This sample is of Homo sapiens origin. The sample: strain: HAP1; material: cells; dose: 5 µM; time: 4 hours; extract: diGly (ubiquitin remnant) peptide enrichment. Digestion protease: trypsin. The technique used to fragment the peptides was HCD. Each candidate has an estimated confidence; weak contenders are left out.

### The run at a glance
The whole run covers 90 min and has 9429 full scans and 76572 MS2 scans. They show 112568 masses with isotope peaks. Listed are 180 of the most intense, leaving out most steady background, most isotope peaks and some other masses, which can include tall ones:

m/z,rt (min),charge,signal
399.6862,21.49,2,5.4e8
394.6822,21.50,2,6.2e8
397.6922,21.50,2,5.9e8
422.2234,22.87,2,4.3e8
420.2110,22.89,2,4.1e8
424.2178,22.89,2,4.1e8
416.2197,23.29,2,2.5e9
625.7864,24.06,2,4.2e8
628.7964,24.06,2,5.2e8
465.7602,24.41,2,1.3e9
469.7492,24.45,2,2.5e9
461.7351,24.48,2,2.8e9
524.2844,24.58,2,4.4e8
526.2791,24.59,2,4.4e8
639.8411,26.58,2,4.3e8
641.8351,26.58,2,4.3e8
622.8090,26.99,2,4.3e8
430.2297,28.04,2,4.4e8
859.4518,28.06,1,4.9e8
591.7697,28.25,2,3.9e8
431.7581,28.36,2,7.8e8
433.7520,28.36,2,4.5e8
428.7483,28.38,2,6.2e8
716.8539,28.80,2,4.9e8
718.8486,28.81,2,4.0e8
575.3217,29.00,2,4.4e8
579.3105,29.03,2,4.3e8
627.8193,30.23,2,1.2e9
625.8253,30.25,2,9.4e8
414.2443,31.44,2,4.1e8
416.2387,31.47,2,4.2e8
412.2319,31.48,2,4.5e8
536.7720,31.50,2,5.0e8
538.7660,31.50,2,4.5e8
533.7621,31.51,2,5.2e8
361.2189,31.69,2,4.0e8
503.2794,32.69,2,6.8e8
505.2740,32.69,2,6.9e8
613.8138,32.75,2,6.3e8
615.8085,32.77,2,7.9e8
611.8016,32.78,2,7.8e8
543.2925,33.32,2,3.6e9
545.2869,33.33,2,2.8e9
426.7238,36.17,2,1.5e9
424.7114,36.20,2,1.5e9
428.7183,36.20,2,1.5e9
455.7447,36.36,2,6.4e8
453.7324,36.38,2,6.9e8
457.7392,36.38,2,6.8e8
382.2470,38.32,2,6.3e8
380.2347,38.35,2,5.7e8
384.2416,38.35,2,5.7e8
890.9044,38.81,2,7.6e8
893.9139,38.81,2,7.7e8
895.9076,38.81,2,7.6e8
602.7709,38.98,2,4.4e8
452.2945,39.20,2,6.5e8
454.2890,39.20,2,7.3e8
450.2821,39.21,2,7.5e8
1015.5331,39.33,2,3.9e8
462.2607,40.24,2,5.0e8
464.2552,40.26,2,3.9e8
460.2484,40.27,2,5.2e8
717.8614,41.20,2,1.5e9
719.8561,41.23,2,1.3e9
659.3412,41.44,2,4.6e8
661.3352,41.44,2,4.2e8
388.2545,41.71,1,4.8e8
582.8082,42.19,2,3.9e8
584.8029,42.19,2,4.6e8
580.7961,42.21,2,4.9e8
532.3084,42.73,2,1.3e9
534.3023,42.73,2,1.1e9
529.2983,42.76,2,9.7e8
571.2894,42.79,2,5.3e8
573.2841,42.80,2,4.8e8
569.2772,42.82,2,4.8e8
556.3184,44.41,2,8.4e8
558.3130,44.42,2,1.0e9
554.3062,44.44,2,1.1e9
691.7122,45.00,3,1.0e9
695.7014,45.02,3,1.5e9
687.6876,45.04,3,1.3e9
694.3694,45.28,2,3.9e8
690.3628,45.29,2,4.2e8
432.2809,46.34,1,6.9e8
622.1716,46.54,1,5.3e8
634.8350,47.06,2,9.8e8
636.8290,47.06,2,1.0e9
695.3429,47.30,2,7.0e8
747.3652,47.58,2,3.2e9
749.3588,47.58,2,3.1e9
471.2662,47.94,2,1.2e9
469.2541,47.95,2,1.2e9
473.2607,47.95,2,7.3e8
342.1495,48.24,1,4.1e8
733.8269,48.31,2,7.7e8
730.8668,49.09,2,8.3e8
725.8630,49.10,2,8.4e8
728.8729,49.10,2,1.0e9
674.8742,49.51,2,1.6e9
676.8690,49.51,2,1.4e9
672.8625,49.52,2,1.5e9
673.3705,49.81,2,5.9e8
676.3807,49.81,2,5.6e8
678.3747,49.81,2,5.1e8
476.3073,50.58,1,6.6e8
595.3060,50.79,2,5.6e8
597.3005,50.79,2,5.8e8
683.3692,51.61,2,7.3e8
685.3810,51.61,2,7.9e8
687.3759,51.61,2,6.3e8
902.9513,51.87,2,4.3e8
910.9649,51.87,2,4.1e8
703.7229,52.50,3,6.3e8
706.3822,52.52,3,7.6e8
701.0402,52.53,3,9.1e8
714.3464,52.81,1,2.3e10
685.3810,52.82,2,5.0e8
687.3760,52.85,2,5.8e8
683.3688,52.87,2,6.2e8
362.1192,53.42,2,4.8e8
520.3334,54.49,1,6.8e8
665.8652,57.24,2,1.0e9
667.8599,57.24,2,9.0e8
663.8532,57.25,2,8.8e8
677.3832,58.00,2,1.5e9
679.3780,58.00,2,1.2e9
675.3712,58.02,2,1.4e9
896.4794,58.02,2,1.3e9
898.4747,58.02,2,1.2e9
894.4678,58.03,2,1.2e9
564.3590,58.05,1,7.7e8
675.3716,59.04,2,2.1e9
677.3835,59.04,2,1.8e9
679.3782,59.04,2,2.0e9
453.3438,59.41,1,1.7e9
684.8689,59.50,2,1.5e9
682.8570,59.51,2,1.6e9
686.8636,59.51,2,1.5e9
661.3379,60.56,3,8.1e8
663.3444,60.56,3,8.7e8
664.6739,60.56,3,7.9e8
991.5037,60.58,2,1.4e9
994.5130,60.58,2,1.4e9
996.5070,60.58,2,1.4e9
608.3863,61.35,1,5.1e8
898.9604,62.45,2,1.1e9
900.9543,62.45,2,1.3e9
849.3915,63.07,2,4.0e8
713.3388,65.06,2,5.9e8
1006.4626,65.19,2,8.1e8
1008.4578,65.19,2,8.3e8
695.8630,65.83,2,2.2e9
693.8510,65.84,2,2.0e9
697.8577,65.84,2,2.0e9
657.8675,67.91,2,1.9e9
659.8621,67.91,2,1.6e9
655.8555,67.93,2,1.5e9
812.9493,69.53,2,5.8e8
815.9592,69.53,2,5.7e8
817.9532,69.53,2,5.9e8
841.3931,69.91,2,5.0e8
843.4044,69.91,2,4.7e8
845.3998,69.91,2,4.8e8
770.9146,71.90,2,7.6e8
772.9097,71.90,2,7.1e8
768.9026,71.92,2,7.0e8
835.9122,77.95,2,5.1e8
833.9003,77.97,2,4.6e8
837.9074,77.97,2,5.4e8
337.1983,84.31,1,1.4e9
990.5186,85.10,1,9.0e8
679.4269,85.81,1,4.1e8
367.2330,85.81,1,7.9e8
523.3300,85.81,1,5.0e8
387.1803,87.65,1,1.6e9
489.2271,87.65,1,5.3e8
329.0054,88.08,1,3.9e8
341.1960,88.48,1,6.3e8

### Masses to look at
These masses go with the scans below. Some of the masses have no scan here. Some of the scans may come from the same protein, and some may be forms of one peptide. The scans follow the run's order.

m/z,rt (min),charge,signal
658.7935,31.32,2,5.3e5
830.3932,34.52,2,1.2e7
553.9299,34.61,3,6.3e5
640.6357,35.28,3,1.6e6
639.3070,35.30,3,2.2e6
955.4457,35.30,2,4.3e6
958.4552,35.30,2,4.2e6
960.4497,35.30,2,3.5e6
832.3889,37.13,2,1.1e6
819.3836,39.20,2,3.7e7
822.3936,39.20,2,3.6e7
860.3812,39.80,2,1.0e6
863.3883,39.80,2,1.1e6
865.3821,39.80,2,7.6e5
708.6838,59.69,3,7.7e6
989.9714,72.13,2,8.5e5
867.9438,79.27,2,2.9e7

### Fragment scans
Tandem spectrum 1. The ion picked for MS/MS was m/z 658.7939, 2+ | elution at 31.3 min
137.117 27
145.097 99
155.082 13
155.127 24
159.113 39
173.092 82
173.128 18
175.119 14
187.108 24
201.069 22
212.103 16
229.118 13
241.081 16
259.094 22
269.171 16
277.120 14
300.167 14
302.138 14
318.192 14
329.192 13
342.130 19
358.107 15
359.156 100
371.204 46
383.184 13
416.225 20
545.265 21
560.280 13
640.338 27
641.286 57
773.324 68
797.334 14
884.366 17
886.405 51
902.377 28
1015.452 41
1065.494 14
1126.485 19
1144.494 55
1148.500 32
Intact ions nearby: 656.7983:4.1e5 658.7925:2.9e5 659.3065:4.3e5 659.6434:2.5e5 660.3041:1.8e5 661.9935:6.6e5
Candidate peptides:
  TAEEIC[+125.0477]ESSSK[+8.0142]: 90%
Fragment assignments:
137.117 27 y1-H2O
145.097 99 a2
155.082 13 b2-H2O
155.127 24 y1
159.113 39 ?
173.092 82 b2
173.128 18 ?
175.119 14 ?
187.108 24 ?
201.069 22 ?
212.103 16 ?
229.118 13 ?
241.081 16 int(EE-H2O)
259.094 22 int(EE)
269.171 16 ?
277.120 14 ?
300.167 14 ?
302.138 14 b3
318.192 14 ?
329.192 13 y3
342.130 19 ?
358.107 15 int(C[+125.0477]E)
359.156 100 ?
371.204 46 ?
383.184 13 ?
416.225 20 y4
545.265 21 y5
560.280 13 ?
640.338 27 ?
641.286 57 ?
773.324 68 y6
797.334 14 ?
884.366 17 ?
886.405 51 y7
902.377 28 ?
1015.452 41 y8
1065.494 14 ?
1126.485 19 y9-H2O
1144.494 55 y9
1148.500 32 ?

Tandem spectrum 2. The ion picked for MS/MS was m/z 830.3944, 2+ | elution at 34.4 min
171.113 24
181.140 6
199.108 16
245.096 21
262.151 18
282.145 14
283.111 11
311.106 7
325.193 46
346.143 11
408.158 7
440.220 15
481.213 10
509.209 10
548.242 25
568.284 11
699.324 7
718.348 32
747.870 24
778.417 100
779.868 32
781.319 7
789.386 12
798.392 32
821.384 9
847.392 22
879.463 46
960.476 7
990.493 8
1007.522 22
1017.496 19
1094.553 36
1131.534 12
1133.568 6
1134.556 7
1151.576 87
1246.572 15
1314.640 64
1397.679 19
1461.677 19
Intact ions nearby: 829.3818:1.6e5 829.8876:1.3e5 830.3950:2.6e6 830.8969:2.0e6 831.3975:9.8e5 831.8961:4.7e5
Candidate peptides:
  TPM[+15.9949]YGSQTPLQDGSR[+6.0201]: 99%
Fragment assignments:
171.113 24 a2
181.140 6 y1
199.108 16 b2
245.096 21 int(PM[+15.9949])
262.151 18 ?
282.145 14 b3-CH4SO
283.111 11 int(M[+15.9949]Y-CO)
311.106 7 int(M[+15.9949]Y)
325.193 46 y3
346.143 11 b3
408.158 7 int(PM[+15.9949]Y)
440.220 15 y4
481.213 10 a4
509.209 10 b4
548.242 25 ?
568.284 11 y5
699.324 7 ?
718.348 32 ?
747.870 24 y14-CH4SO++
778.417 100 y7
779.868 32 y14++
781.319 7 b7
789.386 12 ?
798.392 32 precursor-CH4SO++
821.384 9 precursor-H2O++
847.392 22 ?
879.463 46 y8
960.476 7 ?
990.493 8 y9-NH3
1007.522 22 y9
1017.496 19 ?
1094.553 36 y10
1131.534 12 ?
1133.568 6 y11-H2O
1134.556 7 y11-NH3
1151.576 87 y11
1246.572 15 ?
1314.640 64 y12
1397.679 19 y13-CH4SO
1461.677 19 y13

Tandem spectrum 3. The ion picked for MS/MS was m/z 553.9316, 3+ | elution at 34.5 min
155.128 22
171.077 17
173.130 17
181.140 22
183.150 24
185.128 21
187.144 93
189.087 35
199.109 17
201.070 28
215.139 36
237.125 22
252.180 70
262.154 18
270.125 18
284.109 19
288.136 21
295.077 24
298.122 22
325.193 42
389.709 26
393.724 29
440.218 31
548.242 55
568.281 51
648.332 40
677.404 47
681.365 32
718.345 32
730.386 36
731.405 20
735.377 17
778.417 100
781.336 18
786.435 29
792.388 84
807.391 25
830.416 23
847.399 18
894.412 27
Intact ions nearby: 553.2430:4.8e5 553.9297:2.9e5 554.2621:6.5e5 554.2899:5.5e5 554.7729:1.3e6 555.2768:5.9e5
The same neutral mass as scan 2, at another charge and at about the same time. Shared peaks include scan 2's b2, y1, y3, y4, y5 and y7.
Candidate peptides:
  TPM[+15.9949]YGSQTPLQDGSR[+6.0201]: 99%
Fragment assignments:
155.128 22 ?
171.077 17 ?
173.130 17 ?
181.140 22 y1
183.150 24 ?
185.128 21 ?
187.144 93 ?
189.087 35 ?
199.109 17 b2
201.070 28 ?
215.139 36 ?
237.125 22 ?
252.180 70 ?
262.154 18 ?
270.125 18 ?
284.109 19 ?
288.136 21 ?
295.077 24 ?
298.122 22 ?
325.193 42 y3
389.709 26 y7++
393.724 29 ?
440.218 31 y4
548.242 55 ?
568.281 51 y5
648.332 40 ?
677.404 47 ?
681.365 32 y6
718.345 32 ?
730.386 36 ?
731.405 20 ?
735.377 17 ?
778.417 100 y7
781.336 18 ?
786.435 29 ?
792.388 84 ?
807.391 25 ?
830.416 23 ?
847.399 18 ?
894.412 27 ?

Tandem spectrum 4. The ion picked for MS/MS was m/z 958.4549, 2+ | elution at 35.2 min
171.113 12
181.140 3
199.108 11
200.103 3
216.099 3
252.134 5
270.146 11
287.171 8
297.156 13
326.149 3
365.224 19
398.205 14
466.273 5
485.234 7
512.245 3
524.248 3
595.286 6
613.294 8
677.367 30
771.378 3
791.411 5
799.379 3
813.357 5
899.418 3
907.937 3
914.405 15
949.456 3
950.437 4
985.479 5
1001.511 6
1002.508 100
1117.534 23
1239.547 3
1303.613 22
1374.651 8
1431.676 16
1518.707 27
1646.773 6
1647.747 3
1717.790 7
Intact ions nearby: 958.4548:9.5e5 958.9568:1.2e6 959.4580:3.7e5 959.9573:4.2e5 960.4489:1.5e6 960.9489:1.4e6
Candidate peptides:
  TPAQSGAWDPNNPNTPSR[+6.0201]: 99%
Fragment assignments:
171.113 12 a2
181.140 3 y1
199.108 11 b2
200.103 3 int(AQ)
216.099 3 int(QS)
252.134 5 b3-H2O
270.146 11 b3
287.171 8 ?
297.156 13 int(PAQ)
326.149 3 int(PNN)
365.224 19 y3
398.205 14 b4
466.273 5 y4
485.234 7 b5
512.245 3 int(PAQSGA)
524.248 3 b6-H2O
595.286 6 b7-H2O
613.294 8 b7
677.367 30 y6
771.378 3 a8
791.411 5 y7
799.379 3 b8
813.357 5 ?
899.418 3 y17-NH3++
907.937 3 y17++
914.405 15 b9
949.456 3 precursor-H2O++
950.437 4 ?
985.479 5 y9-NH3
1001.511 6 ?
1002.508 100 y9
1117.534 23 y10
1239.547 3 b12
1303.613 22 y11
1374.651 8 y12
1431.676 16 y13
1518.707 27 y14
1646.773 6 y15
1647.747 3 ?
1717.790 7 y16

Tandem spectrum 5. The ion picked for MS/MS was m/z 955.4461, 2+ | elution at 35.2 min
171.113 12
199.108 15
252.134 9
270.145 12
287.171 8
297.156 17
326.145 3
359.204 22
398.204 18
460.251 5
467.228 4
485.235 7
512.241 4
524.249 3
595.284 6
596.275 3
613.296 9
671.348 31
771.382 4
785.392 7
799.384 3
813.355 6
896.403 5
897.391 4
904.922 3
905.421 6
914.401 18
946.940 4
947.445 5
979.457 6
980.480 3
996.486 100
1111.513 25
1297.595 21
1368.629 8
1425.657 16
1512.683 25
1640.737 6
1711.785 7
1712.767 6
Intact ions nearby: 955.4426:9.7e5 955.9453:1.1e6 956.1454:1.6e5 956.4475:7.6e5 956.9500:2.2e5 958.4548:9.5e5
Compared with scan 4, the neutral mass is about 6.02 Da lighter. Recurring here: that scan's b2, b3, b4, b5, b7 and b9. Moved by the same mass: that scan's y3 to 359.204, y4 to 460.251, y6 to 671.348, y7 to 785.392, y9 to 996.486.
Candidate peptides:
  TPAQSGAWDPNNPNTPSR: 99%
Fragment assignments:
171.113 12 a2
199.108 15 b2
252.134 9 b3-H2O
270.145 12 b3
287.171 8 ?
297.156 17 int(PAQ)
326.145 3 int(PNN)
359.204 22 y3
398.204 18 b4
460.251 5 y4
467.228 4 b5-H2O
485.235 7 b5
512.241 4 ?
524.249 3 b6-H2O
595.284 6 b7-H2O
596.275 3 ?
613.296 9 b7
671.348 31 y6
771.382 4 ?
785.392 7 y7
799.384 3 ?
813.355 6 ?
896.403 5 ?
897.391 4 ?
904.922 3 y17++
905.421 6 y17++ isotope
914.401 18 b9
946.940 4 precursor-NH3++
947.445 5 precursor-NH3++ isotope
979.457 6 y9-NH3
980.480 3 ?
996.486 100 y9
1111.513 25 y10
1297.595 21 y11
1368.629 8 y12
1425.657 16 y13
1512.683 25 y14
1640.737 6 y15
1711.785 7 y16
1712.767 6 ?

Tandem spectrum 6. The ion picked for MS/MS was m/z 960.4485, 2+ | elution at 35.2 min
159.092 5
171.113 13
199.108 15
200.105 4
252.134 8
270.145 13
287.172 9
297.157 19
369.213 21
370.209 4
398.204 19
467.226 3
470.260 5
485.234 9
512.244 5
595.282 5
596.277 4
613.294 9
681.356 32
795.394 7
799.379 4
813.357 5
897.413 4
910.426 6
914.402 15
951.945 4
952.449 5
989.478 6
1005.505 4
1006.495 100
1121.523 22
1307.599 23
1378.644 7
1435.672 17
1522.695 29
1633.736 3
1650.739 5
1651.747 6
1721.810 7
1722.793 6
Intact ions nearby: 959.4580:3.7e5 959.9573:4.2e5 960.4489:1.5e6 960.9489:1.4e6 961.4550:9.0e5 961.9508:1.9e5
Against scan 5, the neutral mass is about 10.00 Da heavier. Shared peaks include that scan's b2, b3, b4, b5, b7 and b9. Shifted by that mass: that scan's y3 to 369.213, y4 to 470.260, y6 to 681.356, y7 to 795.394, y9 to 1006.495.
Candidate peptides:
  TPAQSGAWDPNNPNTPSR[+10.0083]: 99%
Fragment assignments:
159.092 5 Imm-W
171.113 13 a2
199.108 15 b2
200.105 4 int(AQ)
252.134 8 b3-H2O
270.145 13 b3
287.172 9 ?
297.157 19 int(PAQ)
369.213 21 y3
370.209 4 a4
398.204 19 b4
467.226 3 b5-H2O
470.260 5 y4
485.234 9 b5
512.244 5 int(PAQSGA)
595.282 5 b7-H2O
596.277 4 ?
613.294 9 b7
681.356 32 y6
795.394 7 y7
799.379 4 b8
813.357 5 ?
897.413 4 ?
910.426 6 ?
914.402 15 b9
951.945 4 ?
952.449 5 ?
989.478 6 ?
1005.505 4 ?
1006.495 100 y9
1121.523 22 y10
1307.599 23 y11
1378.644 7 y12
1435.672 17 y13
1522.695 29 y14
1633.736 3 y15-NH3
1650.739 5 y15
1651.747 6 y15 isotope
1721.810 7 ?
1722.793 6 ?

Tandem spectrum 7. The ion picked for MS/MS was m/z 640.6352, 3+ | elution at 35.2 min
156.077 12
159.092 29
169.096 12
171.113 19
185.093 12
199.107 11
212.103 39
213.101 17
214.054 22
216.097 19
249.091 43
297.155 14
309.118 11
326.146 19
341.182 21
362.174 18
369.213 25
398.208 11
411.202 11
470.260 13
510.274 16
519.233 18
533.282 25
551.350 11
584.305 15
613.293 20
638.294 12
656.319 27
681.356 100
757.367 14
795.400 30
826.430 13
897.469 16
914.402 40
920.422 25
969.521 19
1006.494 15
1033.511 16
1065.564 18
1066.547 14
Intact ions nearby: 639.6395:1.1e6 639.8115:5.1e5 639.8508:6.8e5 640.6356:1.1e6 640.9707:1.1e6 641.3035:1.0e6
Same neutral mass as scan 6, in a different charge state and at about the same time. Recurring here: that scan's b4, b7, b9, y3, y4, y6, y7 and y9.
Candidate peptides:
  TPAQSGAWDPNNPNTPSR[+10.0083]: 99%
Fragment assignments:
156.077 12 ?
159.092 29 Imm-W
169.096 12 int(PA)
171.113 19 a2
185.093 12 int(PS)
199.107 11 b2
212.103 39 int(PN)
213.101 17 ?
214.054 22 ?
216.097 19 int(QS)
249.091 43 ?
297.155 14 int(PAQ)
309.118 11 ?
326.146 19 int(PNN)
341.182 21 y6++
362.174 18 ?
369.213 25 y3
398.208 11 b4
411.202 11 ?
470.260 13 y4
510.274 16 ?
519.233 18 ?
533.282 25 ?
551.350 11 ?
584.305 15 y5
613.293 20 b7
638.294 12 int(PNNPNT)
656.319 27 ?
681.356 100 y6
757.367 14 ?
795.400 30 y7
826.430 13 ?
897.469 16 ?
914.402 40 b9
920.422 25 ?
969.521 19 ?
1006.494 15 y9
1033.511 16 ?
1065.564 18 ?
1066.547 14 ?

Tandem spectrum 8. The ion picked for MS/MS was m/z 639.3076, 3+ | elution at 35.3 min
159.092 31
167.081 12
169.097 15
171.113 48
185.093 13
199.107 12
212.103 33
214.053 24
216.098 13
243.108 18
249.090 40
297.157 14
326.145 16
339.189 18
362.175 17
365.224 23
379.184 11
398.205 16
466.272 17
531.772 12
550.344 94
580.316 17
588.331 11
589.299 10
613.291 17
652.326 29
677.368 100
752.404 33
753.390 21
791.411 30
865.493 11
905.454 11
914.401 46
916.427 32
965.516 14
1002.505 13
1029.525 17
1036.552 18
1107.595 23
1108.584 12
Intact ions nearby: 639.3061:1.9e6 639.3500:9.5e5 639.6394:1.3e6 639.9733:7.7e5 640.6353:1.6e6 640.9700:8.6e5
The same neutral mass as scan 4, at another charge and at about the same time. The peaks in common include that scan's b4, b7, b9, y3, y4, y6, y7 and y9.
Candidate peptides:
  TPAQSGAWDPNNPNTPSR[+6.0201]: 99%
Fragment assignments:
159.092 31 Imm-W
167.081 12 int(PS-H2O)
169.097 15 int(PA)
171.113 48 a2
185.093 13 int(PS)
199.107 12 b2
212.103 33 int(PN)
214.053 24 ?
216.098 13 int(QS)
243.108 18 ?
249.090 40 ?
297.157 14 int(PAQ)
326.145 16 int(PNN)
339.189 18 y6++
362.175 17 ?
365.224 23 y3
379.184 11 ?
398.205 16 b4
466.272 17 y4
531.772 12 ?
550.344 94 ?
580.316 17 y5
588.331 11 ?
589.299 10 ?
613.291 17 b7
652.326 29 ?
677.368 100 y6
752.404 33 ?
753.390 21 ?
791.411 30 y7
865.493 11 ?
905.454 11 y8
914.401 46 b9
916.427 32 ?
965.516 14 ?
1002.505 13 y9
1029.525 17 ?
1036.552 18 ?
1107.595 23 ?
1108.584 12 ?

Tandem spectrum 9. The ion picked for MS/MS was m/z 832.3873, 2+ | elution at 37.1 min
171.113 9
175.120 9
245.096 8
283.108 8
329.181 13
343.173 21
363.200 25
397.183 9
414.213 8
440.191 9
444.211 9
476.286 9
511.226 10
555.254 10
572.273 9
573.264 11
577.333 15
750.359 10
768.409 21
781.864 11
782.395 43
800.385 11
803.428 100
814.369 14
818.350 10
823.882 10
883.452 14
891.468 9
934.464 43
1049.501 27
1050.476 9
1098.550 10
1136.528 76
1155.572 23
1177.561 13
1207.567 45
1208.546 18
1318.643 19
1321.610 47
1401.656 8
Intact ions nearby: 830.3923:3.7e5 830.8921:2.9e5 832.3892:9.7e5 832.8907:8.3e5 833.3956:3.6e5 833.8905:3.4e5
Against scan 2, the neutral mass is about 3.99 Da heavier. Shifted by that mass: that scan's y3 to 329.181, y4 to 444.211, y5 to 572.273, y7 to 782.395, y8 to 883.452.
Candidate peptides:
  TPM[+15.9949]YGSQTPLQDGSR[+10.0083]: 99%
Fragment assignments:
171.113 9 a2
175.120 9 ?
245.096 8 ?
283.108 8 ?
329.181 13 y3
343.173 21 ?
363.200 25 ?
397.183 9 ?
414.213 8 ?
440.191 9 ?
444.211 9 y4
476.286 9 ?
511.226 10 ?
555.254 10 y5-NH3
572.273 9 y5
573.264 11 ?
577.333 15 ?
750.359 10 ?
768.409 21 ?
781.864 11 y14++
782.395 43 y7
800.385 11 ?
803.428 100 ?
814.369 14 ?
818.350 10 ?
823.882 10 precursor-NH3++
883.452 14 y8
891.468 9 ?
934.464 43 ?
1049.501 27 ?
1050.476 9 ?
1098.550 10 y10
1136.528 76 ?
1155.572 23 y11
1177.561 13 ?
1207.567 45 ?
1208.546 18 ?
1318.643 19 y12
1321.610 47 ?
1401.656 8 ?

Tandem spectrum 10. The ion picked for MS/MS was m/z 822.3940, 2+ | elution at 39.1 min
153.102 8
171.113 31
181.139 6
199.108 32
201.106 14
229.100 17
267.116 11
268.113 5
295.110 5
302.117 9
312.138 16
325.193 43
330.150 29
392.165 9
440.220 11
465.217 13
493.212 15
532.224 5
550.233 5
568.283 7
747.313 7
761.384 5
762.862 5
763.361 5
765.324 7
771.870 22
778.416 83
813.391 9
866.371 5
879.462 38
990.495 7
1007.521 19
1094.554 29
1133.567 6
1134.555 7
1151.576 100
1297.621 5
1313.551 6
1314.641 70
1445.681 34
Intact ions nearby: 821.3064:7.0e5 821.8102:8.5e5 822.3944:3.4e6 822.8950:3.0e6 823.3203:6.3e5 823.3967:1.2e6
Compared with scan 3, this peptide measures about 16.00 Da lighter. Recurring here: scan 3's b2, y1, y3, y4, y5 and y7.
Candidate peptides:
  TPMYGSQTPLQDGSR[+6.0201]: 99%
Fragment assignments:
153.102 8 ?
171.113 31 a2
181.139 6 y1
199.108 32 b2
201.106 14 int(PM-CO)
229.100 17 int(PM)
267.116 11 int(MY-CO)
268.113 5 ?
295.110 5 int(MY)
302.117 9 ?
312.138 16 b3-H2O
325.193 43 y3
330.150 29 b3
392.165 9 int(PMY)
440.220 11 y4
465.217 13 a4
493.212 15 b4
532.224 5 b5-H2O
550.233 5 b5
568.283 7 y5
747.313 7 b7-H2O
761.384 5 y7-NH3
762.862 5 y14-H2O++
763.361 5 y14-NH3++
765.324 7 b7
771.870 22 y14++
778.416 83 y7
813.391 9 precursor-H2O++
866.371 5 b8
879.462 38 y8
990.495 7 y9-NH3
1007.521 19 y9
1094.554 29 y10
1133.567 6 y11-H2O
1134.555 7 y11-NH3
1151.576 100 y11
1297.621 5 y12-NH3
1313.551 6 ?
1314.641 70 y12
1445.681 34 y13

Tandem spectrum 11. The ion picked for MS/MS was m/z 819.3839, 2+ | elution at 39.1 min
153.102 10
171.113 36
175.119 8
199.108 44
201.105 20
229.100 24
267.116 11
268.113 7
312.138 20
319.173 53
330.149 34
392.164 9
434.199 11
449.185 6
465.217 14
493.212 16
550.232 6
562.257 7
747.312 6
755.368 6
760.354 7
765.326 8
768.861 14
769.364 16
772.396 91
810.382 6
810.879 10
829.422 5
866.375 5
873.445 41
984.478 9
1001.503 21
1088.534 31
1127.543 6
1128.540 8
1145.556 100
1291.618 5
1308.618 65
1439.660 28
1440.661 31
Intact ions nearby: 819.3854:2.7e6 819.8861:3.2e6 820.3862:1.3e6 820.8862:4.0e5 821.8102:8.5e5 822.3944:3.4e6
Relative to scan 10, the neutral mass is about 6.02 Da lighter. Recurring here: scan 10's b2, b3, b4, b5, b7 and b8. Moved by the same mass: scan 10's y1 to 175.119, y3 to 319.173, y4 to 434.199, y5 to 562.257, y7 to 772.396.
Candidate peptides:
  TPMYGSQTPLQDGSR: 99%
Fragment assignments:
153.102 10 ?
171.113 36 a2
175.119 8 y1
199.108 44 b2
201.105 20 int(PM-CO)
229.100 24 int(PM)
267.116 11 ?
268.113 7 ?
312.138 20 b3-H2O
319.173 53 y3
330.149 34 b3
392.164 9 int(PMY)
434.199 11 y4
449.185 6 int(PMYG)
465.217 14 a4
493.212 16 b4
550.232 6 b5
562.257 7 y5
747.312 6 b7-H2O
755.368 6 y7-NH3
760.354 7 y14-NH3++
765.326 8 b7
768.861 14 y14++
769.364 16 y14++ isotope
772.396 91 y7
810.382 6 precursor-H2O++
810.879 10 precursor-NH3++
829.422 5 ?
866.375 5 b8
873.445 41 y8
984.478 9 y9-NH3
1001.503 21 y9
1088.534 31 y10
1127.543 6 y11-H2O
1128.540 8 ?
1145.556 100 y11
1291.618 5 ?
1308.618 65 y12
1439.660 28 y13
1440.661 31 y13 isotope

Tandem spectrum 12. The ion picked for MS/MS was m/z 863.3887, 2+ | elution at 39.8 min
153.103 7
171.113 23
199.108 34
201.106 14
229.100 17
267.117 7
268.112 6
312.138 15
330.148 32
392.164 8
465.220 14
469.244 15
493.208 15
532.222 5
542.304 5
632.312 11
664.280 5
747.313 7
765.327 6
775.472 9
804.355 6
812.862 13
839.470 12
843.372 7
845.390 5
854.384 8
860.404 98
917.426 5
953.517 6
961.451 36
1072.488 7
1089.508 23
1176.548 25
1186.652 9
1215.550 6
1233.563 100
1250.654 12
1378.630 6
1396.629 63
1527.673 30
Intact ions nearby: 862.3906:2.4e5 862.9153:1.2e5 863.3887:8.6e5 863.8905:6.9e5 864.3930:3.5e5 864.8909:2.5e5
Candidate peptides:
  TPMYGSQTPMYGSGSR[+6.0201]: 99%
Fragment assignments:
153.103 7 ?
171.113 23 a2
199.108 34 b2
201.106 14 int(PM-CO)
229.100 17 int(PM)
267.117 7 ?
268.112 6 ?
312.138 15 b3-H2O
330.148 32 b3
392.164 8 int(PMY)
465.220 14 a4
469.244 15 y5
493.208 15 b4
532.222 5 b5-H2O
542.304 5 ?
632.312 11 y6
664.280 5 int(PMYGSQ)
747.313 7 b7-H2O
765.327 6 b7
775.472 9 ?
804.355 6 y15-NH3++
812.862 13 y15++
839.470 12 ?
843.372 7 y8-NH3
845.390 5 ?
854.384 8 precursor-H2O++
860.404 98 y8
917.426 5 ?
953.517 6 ?
961.451 36 y9
1072.488 7 y10-NH3
1089.508 23 y10
1176.548 25 y11
1186.652 9 ?
1215.550 6 y12-H2O
1233.563 100 y12
1250.654 12 ?
1378.630 6 y13-H2O
1396.629 63 y13
1527.673 30 y14

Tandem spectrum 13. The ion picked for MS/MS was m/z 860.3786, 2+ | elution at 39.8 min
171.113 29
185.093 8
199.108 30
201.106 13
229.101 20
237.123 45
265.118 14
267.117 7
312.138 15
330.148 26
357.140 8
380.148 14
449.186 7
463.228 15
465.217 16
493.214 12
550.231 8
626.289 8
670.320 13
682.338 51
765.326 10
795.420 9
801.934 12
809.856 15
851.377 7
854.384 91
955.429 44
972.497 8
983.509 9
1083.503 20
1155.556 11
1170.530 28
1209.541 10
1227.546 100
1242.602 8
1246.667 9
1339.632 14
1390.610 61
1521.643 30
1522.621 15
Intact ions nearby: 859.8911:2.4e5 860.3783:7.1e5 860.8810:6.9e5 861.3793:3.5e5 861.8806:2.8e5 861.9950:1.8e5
Against scan 12, this peptide measures about 6.02 Da lighter. Shared peaks include scan 12's b2, b3, b4 and b7. Shifted by that mass: scan 12's y5 to 463.228, y6 to 626.289, y8 to 854.384, y9 to 955.429, y10 to 1083.503.
Candidate peptides:
  TPMYGSQTPMYGSGSR: 99%
Fragment assignments:
171.113 29 a2
185.093 8 ?
199.108 30 b2
201.106 13 int(PM-CO)
229.101 20 int(PM)
237.123 45 ?
265.118 14 ?
267.117 7 ?
312.138 15 b3-H2O
330.148 26 b3
357.140 8 ?
380.148 14 ?
449.186 7 int(PMYG)
463.228 15 y5
465.217 16 a4
493.214 12 b4
550.231 8 b5
626.289 8 y6
670.320 13 ?
682.338 51 ?
765.326 10 b7
795.420 9 ?
801.934 12 ?
809.856 15 y15++
851.377 7 precursor-H2O++
854.384 91 y8
955.429 44 y9
972.497 8 ?
983.509 9 ?
1083.503 20 y10
1155.556 11 ?
1170.530 28 y11
1209.541 10 y12-H2O
1227.546 100 y12
1242.602 8 ?
1246.667 9 ?
1339.632 14 ?
1390.610 61 y13
1521.643 30 y14
1522.621 15 ?

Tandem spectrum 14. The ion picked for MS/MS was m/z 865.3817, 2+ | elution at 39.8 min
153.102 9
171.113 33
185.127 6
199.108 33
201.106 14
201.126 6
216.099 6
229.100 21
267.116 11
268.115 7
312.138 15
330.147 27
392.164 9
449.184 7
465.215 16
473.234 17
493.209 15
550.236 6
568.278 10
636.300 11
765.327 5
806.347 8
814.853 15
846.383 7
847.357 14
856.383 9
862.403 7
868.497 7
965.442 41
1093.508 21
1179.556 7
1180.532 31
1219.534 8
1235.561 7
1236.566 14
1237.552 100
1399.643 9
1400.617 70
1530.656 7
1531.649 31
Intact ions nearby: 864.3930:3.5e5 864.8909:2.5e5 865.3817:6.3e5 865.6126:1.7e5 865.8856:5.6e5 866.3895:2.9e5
Compared with scan 13, this peptide measures about 10.01 Da heavier. Shared peaks include that scan's b2, b3, b4, b5 and b7. Shifted by that mass: scan 13's y5 to 473.234, y6 to 636.300, y9 to 965.442, y10 to 1093.508, y11 to 1180.532.
Candidate peptides:
  TPMYGSQTPMYGSGSR[+10.0083]: 99%
Fragment assignments:
153.102 9 ?
171.113 33 a2
185.127 6 y1
199.108 33 b2
201.106 14 int(PM-CO)
201.126 6 ?
216.099 6 int(SQ)
229.100 21 int(PM)
267.116 11 ?
268.115 7 ?
312.138 15 b3-H2O
330.147 27 b3
392.164 9 int(PMY)
449.184 7 int(PMYG)
465.215 16 a4
473.234 17 y5
493.209 15 b4
550.236 6 b5
568.278 10 ?
636.300 11 y6
765.327 5 b7
806.347 8 y15-NH3++
814.853 15 y15++
846.383 7 y8-H2O
847.357 14 y8-NH3
856.383 9 precursor-H2O++
862.403 7 ?
868.497 7 ?
965.442 41 y9
1093.508 21 y10
1179.556 7 ?
1180.532 31 y11
1219.534 8 y12-H2O
1235.561 7 ?
1236.566 14 ?
1237.552 100 y12
1399.643 9 ?
1400.617 70 y13
1530.656 7 ?
1531.649 31 y14

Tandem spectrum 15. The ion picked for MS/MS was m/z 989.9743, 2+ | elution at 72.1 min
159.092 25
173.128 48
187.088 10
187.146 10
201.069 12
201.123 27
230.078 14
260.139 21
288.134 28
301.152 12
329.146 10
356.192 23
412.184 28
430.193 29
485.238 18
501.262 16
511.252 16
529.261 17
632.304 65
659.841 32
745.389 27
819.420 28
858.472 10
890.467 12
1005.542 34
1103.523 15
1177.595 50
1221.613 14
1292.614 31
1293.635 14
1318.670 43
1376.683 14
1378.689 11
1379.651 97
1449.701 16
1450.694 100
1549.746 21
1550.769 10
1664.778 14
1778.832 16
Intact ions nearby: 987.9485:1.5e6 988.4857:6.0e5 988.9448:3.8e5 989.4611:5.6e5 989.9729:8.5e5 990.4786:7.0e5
Candidate peptides:
  SLGGDVASDGDFLIFEGNR[+10.0083]: 99%
Fragment assignments:
159.092 25 ?
173.128 48 a2
187.088 10 ?
187.146 10 ?
201.069 12 ?
201.123 27 b2
230.078 14 int(GGD)
260.139 21 ?
288.134 28 ?
301.152 12 ?
329.146 10 int(GGDV)
356.192 23 y3
412.184 28 b5-H2O
430.193 29 b5
485.238 18 y4
501.262 16 ?
511.252 16 b6-H2O
529.261 17 b6
632.304 65 y5
659.841 32 ?
745.389 27 y6
819.420 28 ?
858.472 10 y7
890.467 12 ?
1005.542 34 y8
1103.523 15 ?
1177.595 50 y10
1221.613 14 ?
1292.614 31 y11
1293.635 14 ?
1318.670 43 ?
1376.683 14 ?
1378.689 11 ?
1379.651 97 y12
1449.701 16 ?
1450.694 100 y13
1549.746 21 y14
1550.769 10 ?
1664.778 14 y15
1778.832 16 y17

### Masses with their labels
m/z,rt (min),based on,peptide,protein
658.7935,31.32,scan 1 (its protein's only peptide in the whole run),TAEEIC[+125.0477]ESSSK[+8.0142],GTPBP2 (rests on one peptide)
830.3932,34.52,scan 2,TPM[+15.9949]YGSQTPLQDGSR[+6.0201],SUPT5H
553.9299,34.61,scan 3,TPM[+15.9949]YGSQTPLQDGSR[+6.0201],SUPT5H
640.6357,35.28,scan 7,TPAQSGAWDPNNPNTPSR[+10.0083],SUPT5H
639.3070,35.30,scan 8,TPAQSGAWDPNNPNTPSR[+6.0201],SUPT5H
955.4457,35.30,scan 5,TPAQSGAWDPNNPNTPSR,SUPT5H
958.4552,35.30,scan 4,TPAQSGAWDPNNPNTPSR[+6.0201],SUPT5H
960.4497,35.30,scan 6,TPAQSGAWDPNNPNTPSR[+10.0083],SUPT5H
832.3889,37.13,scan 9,TPM[+15.9949]YGSQTPLQDGSR[+10.0083],SUPT5H
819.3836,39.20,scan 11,TPMYGSQTPLQDGSR,SUPT5H
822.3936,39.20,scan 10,TPMYGSQTPLQDGSR[+6.0201],SUPT5H
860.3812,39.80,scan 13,TPMYGSQTPMYGSGSR,SUPT5H
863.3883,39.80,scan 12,TPMYGSQTPMYGSGSR[+6.0201],SUPT5H
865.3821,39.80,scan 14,TPMYGSQTPMYGSGSR[+10.0083],SUPT5H
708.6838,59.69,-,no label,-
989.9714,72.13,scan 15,SLGGDVASDGDFLIFEGNR[+10.0083],SUPT5H
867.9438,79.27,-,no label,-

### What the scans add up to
- Scans 2, 3, 4, 5, 6, 7, 8, 9, 10, 11, 12, 13, 14 and 15: 4 peptides of Transcription elongation factor SPT5 (SUPT5H, O00267). These scans cover residues 347-365, 768-798 and 814-831 of its 1087 residues.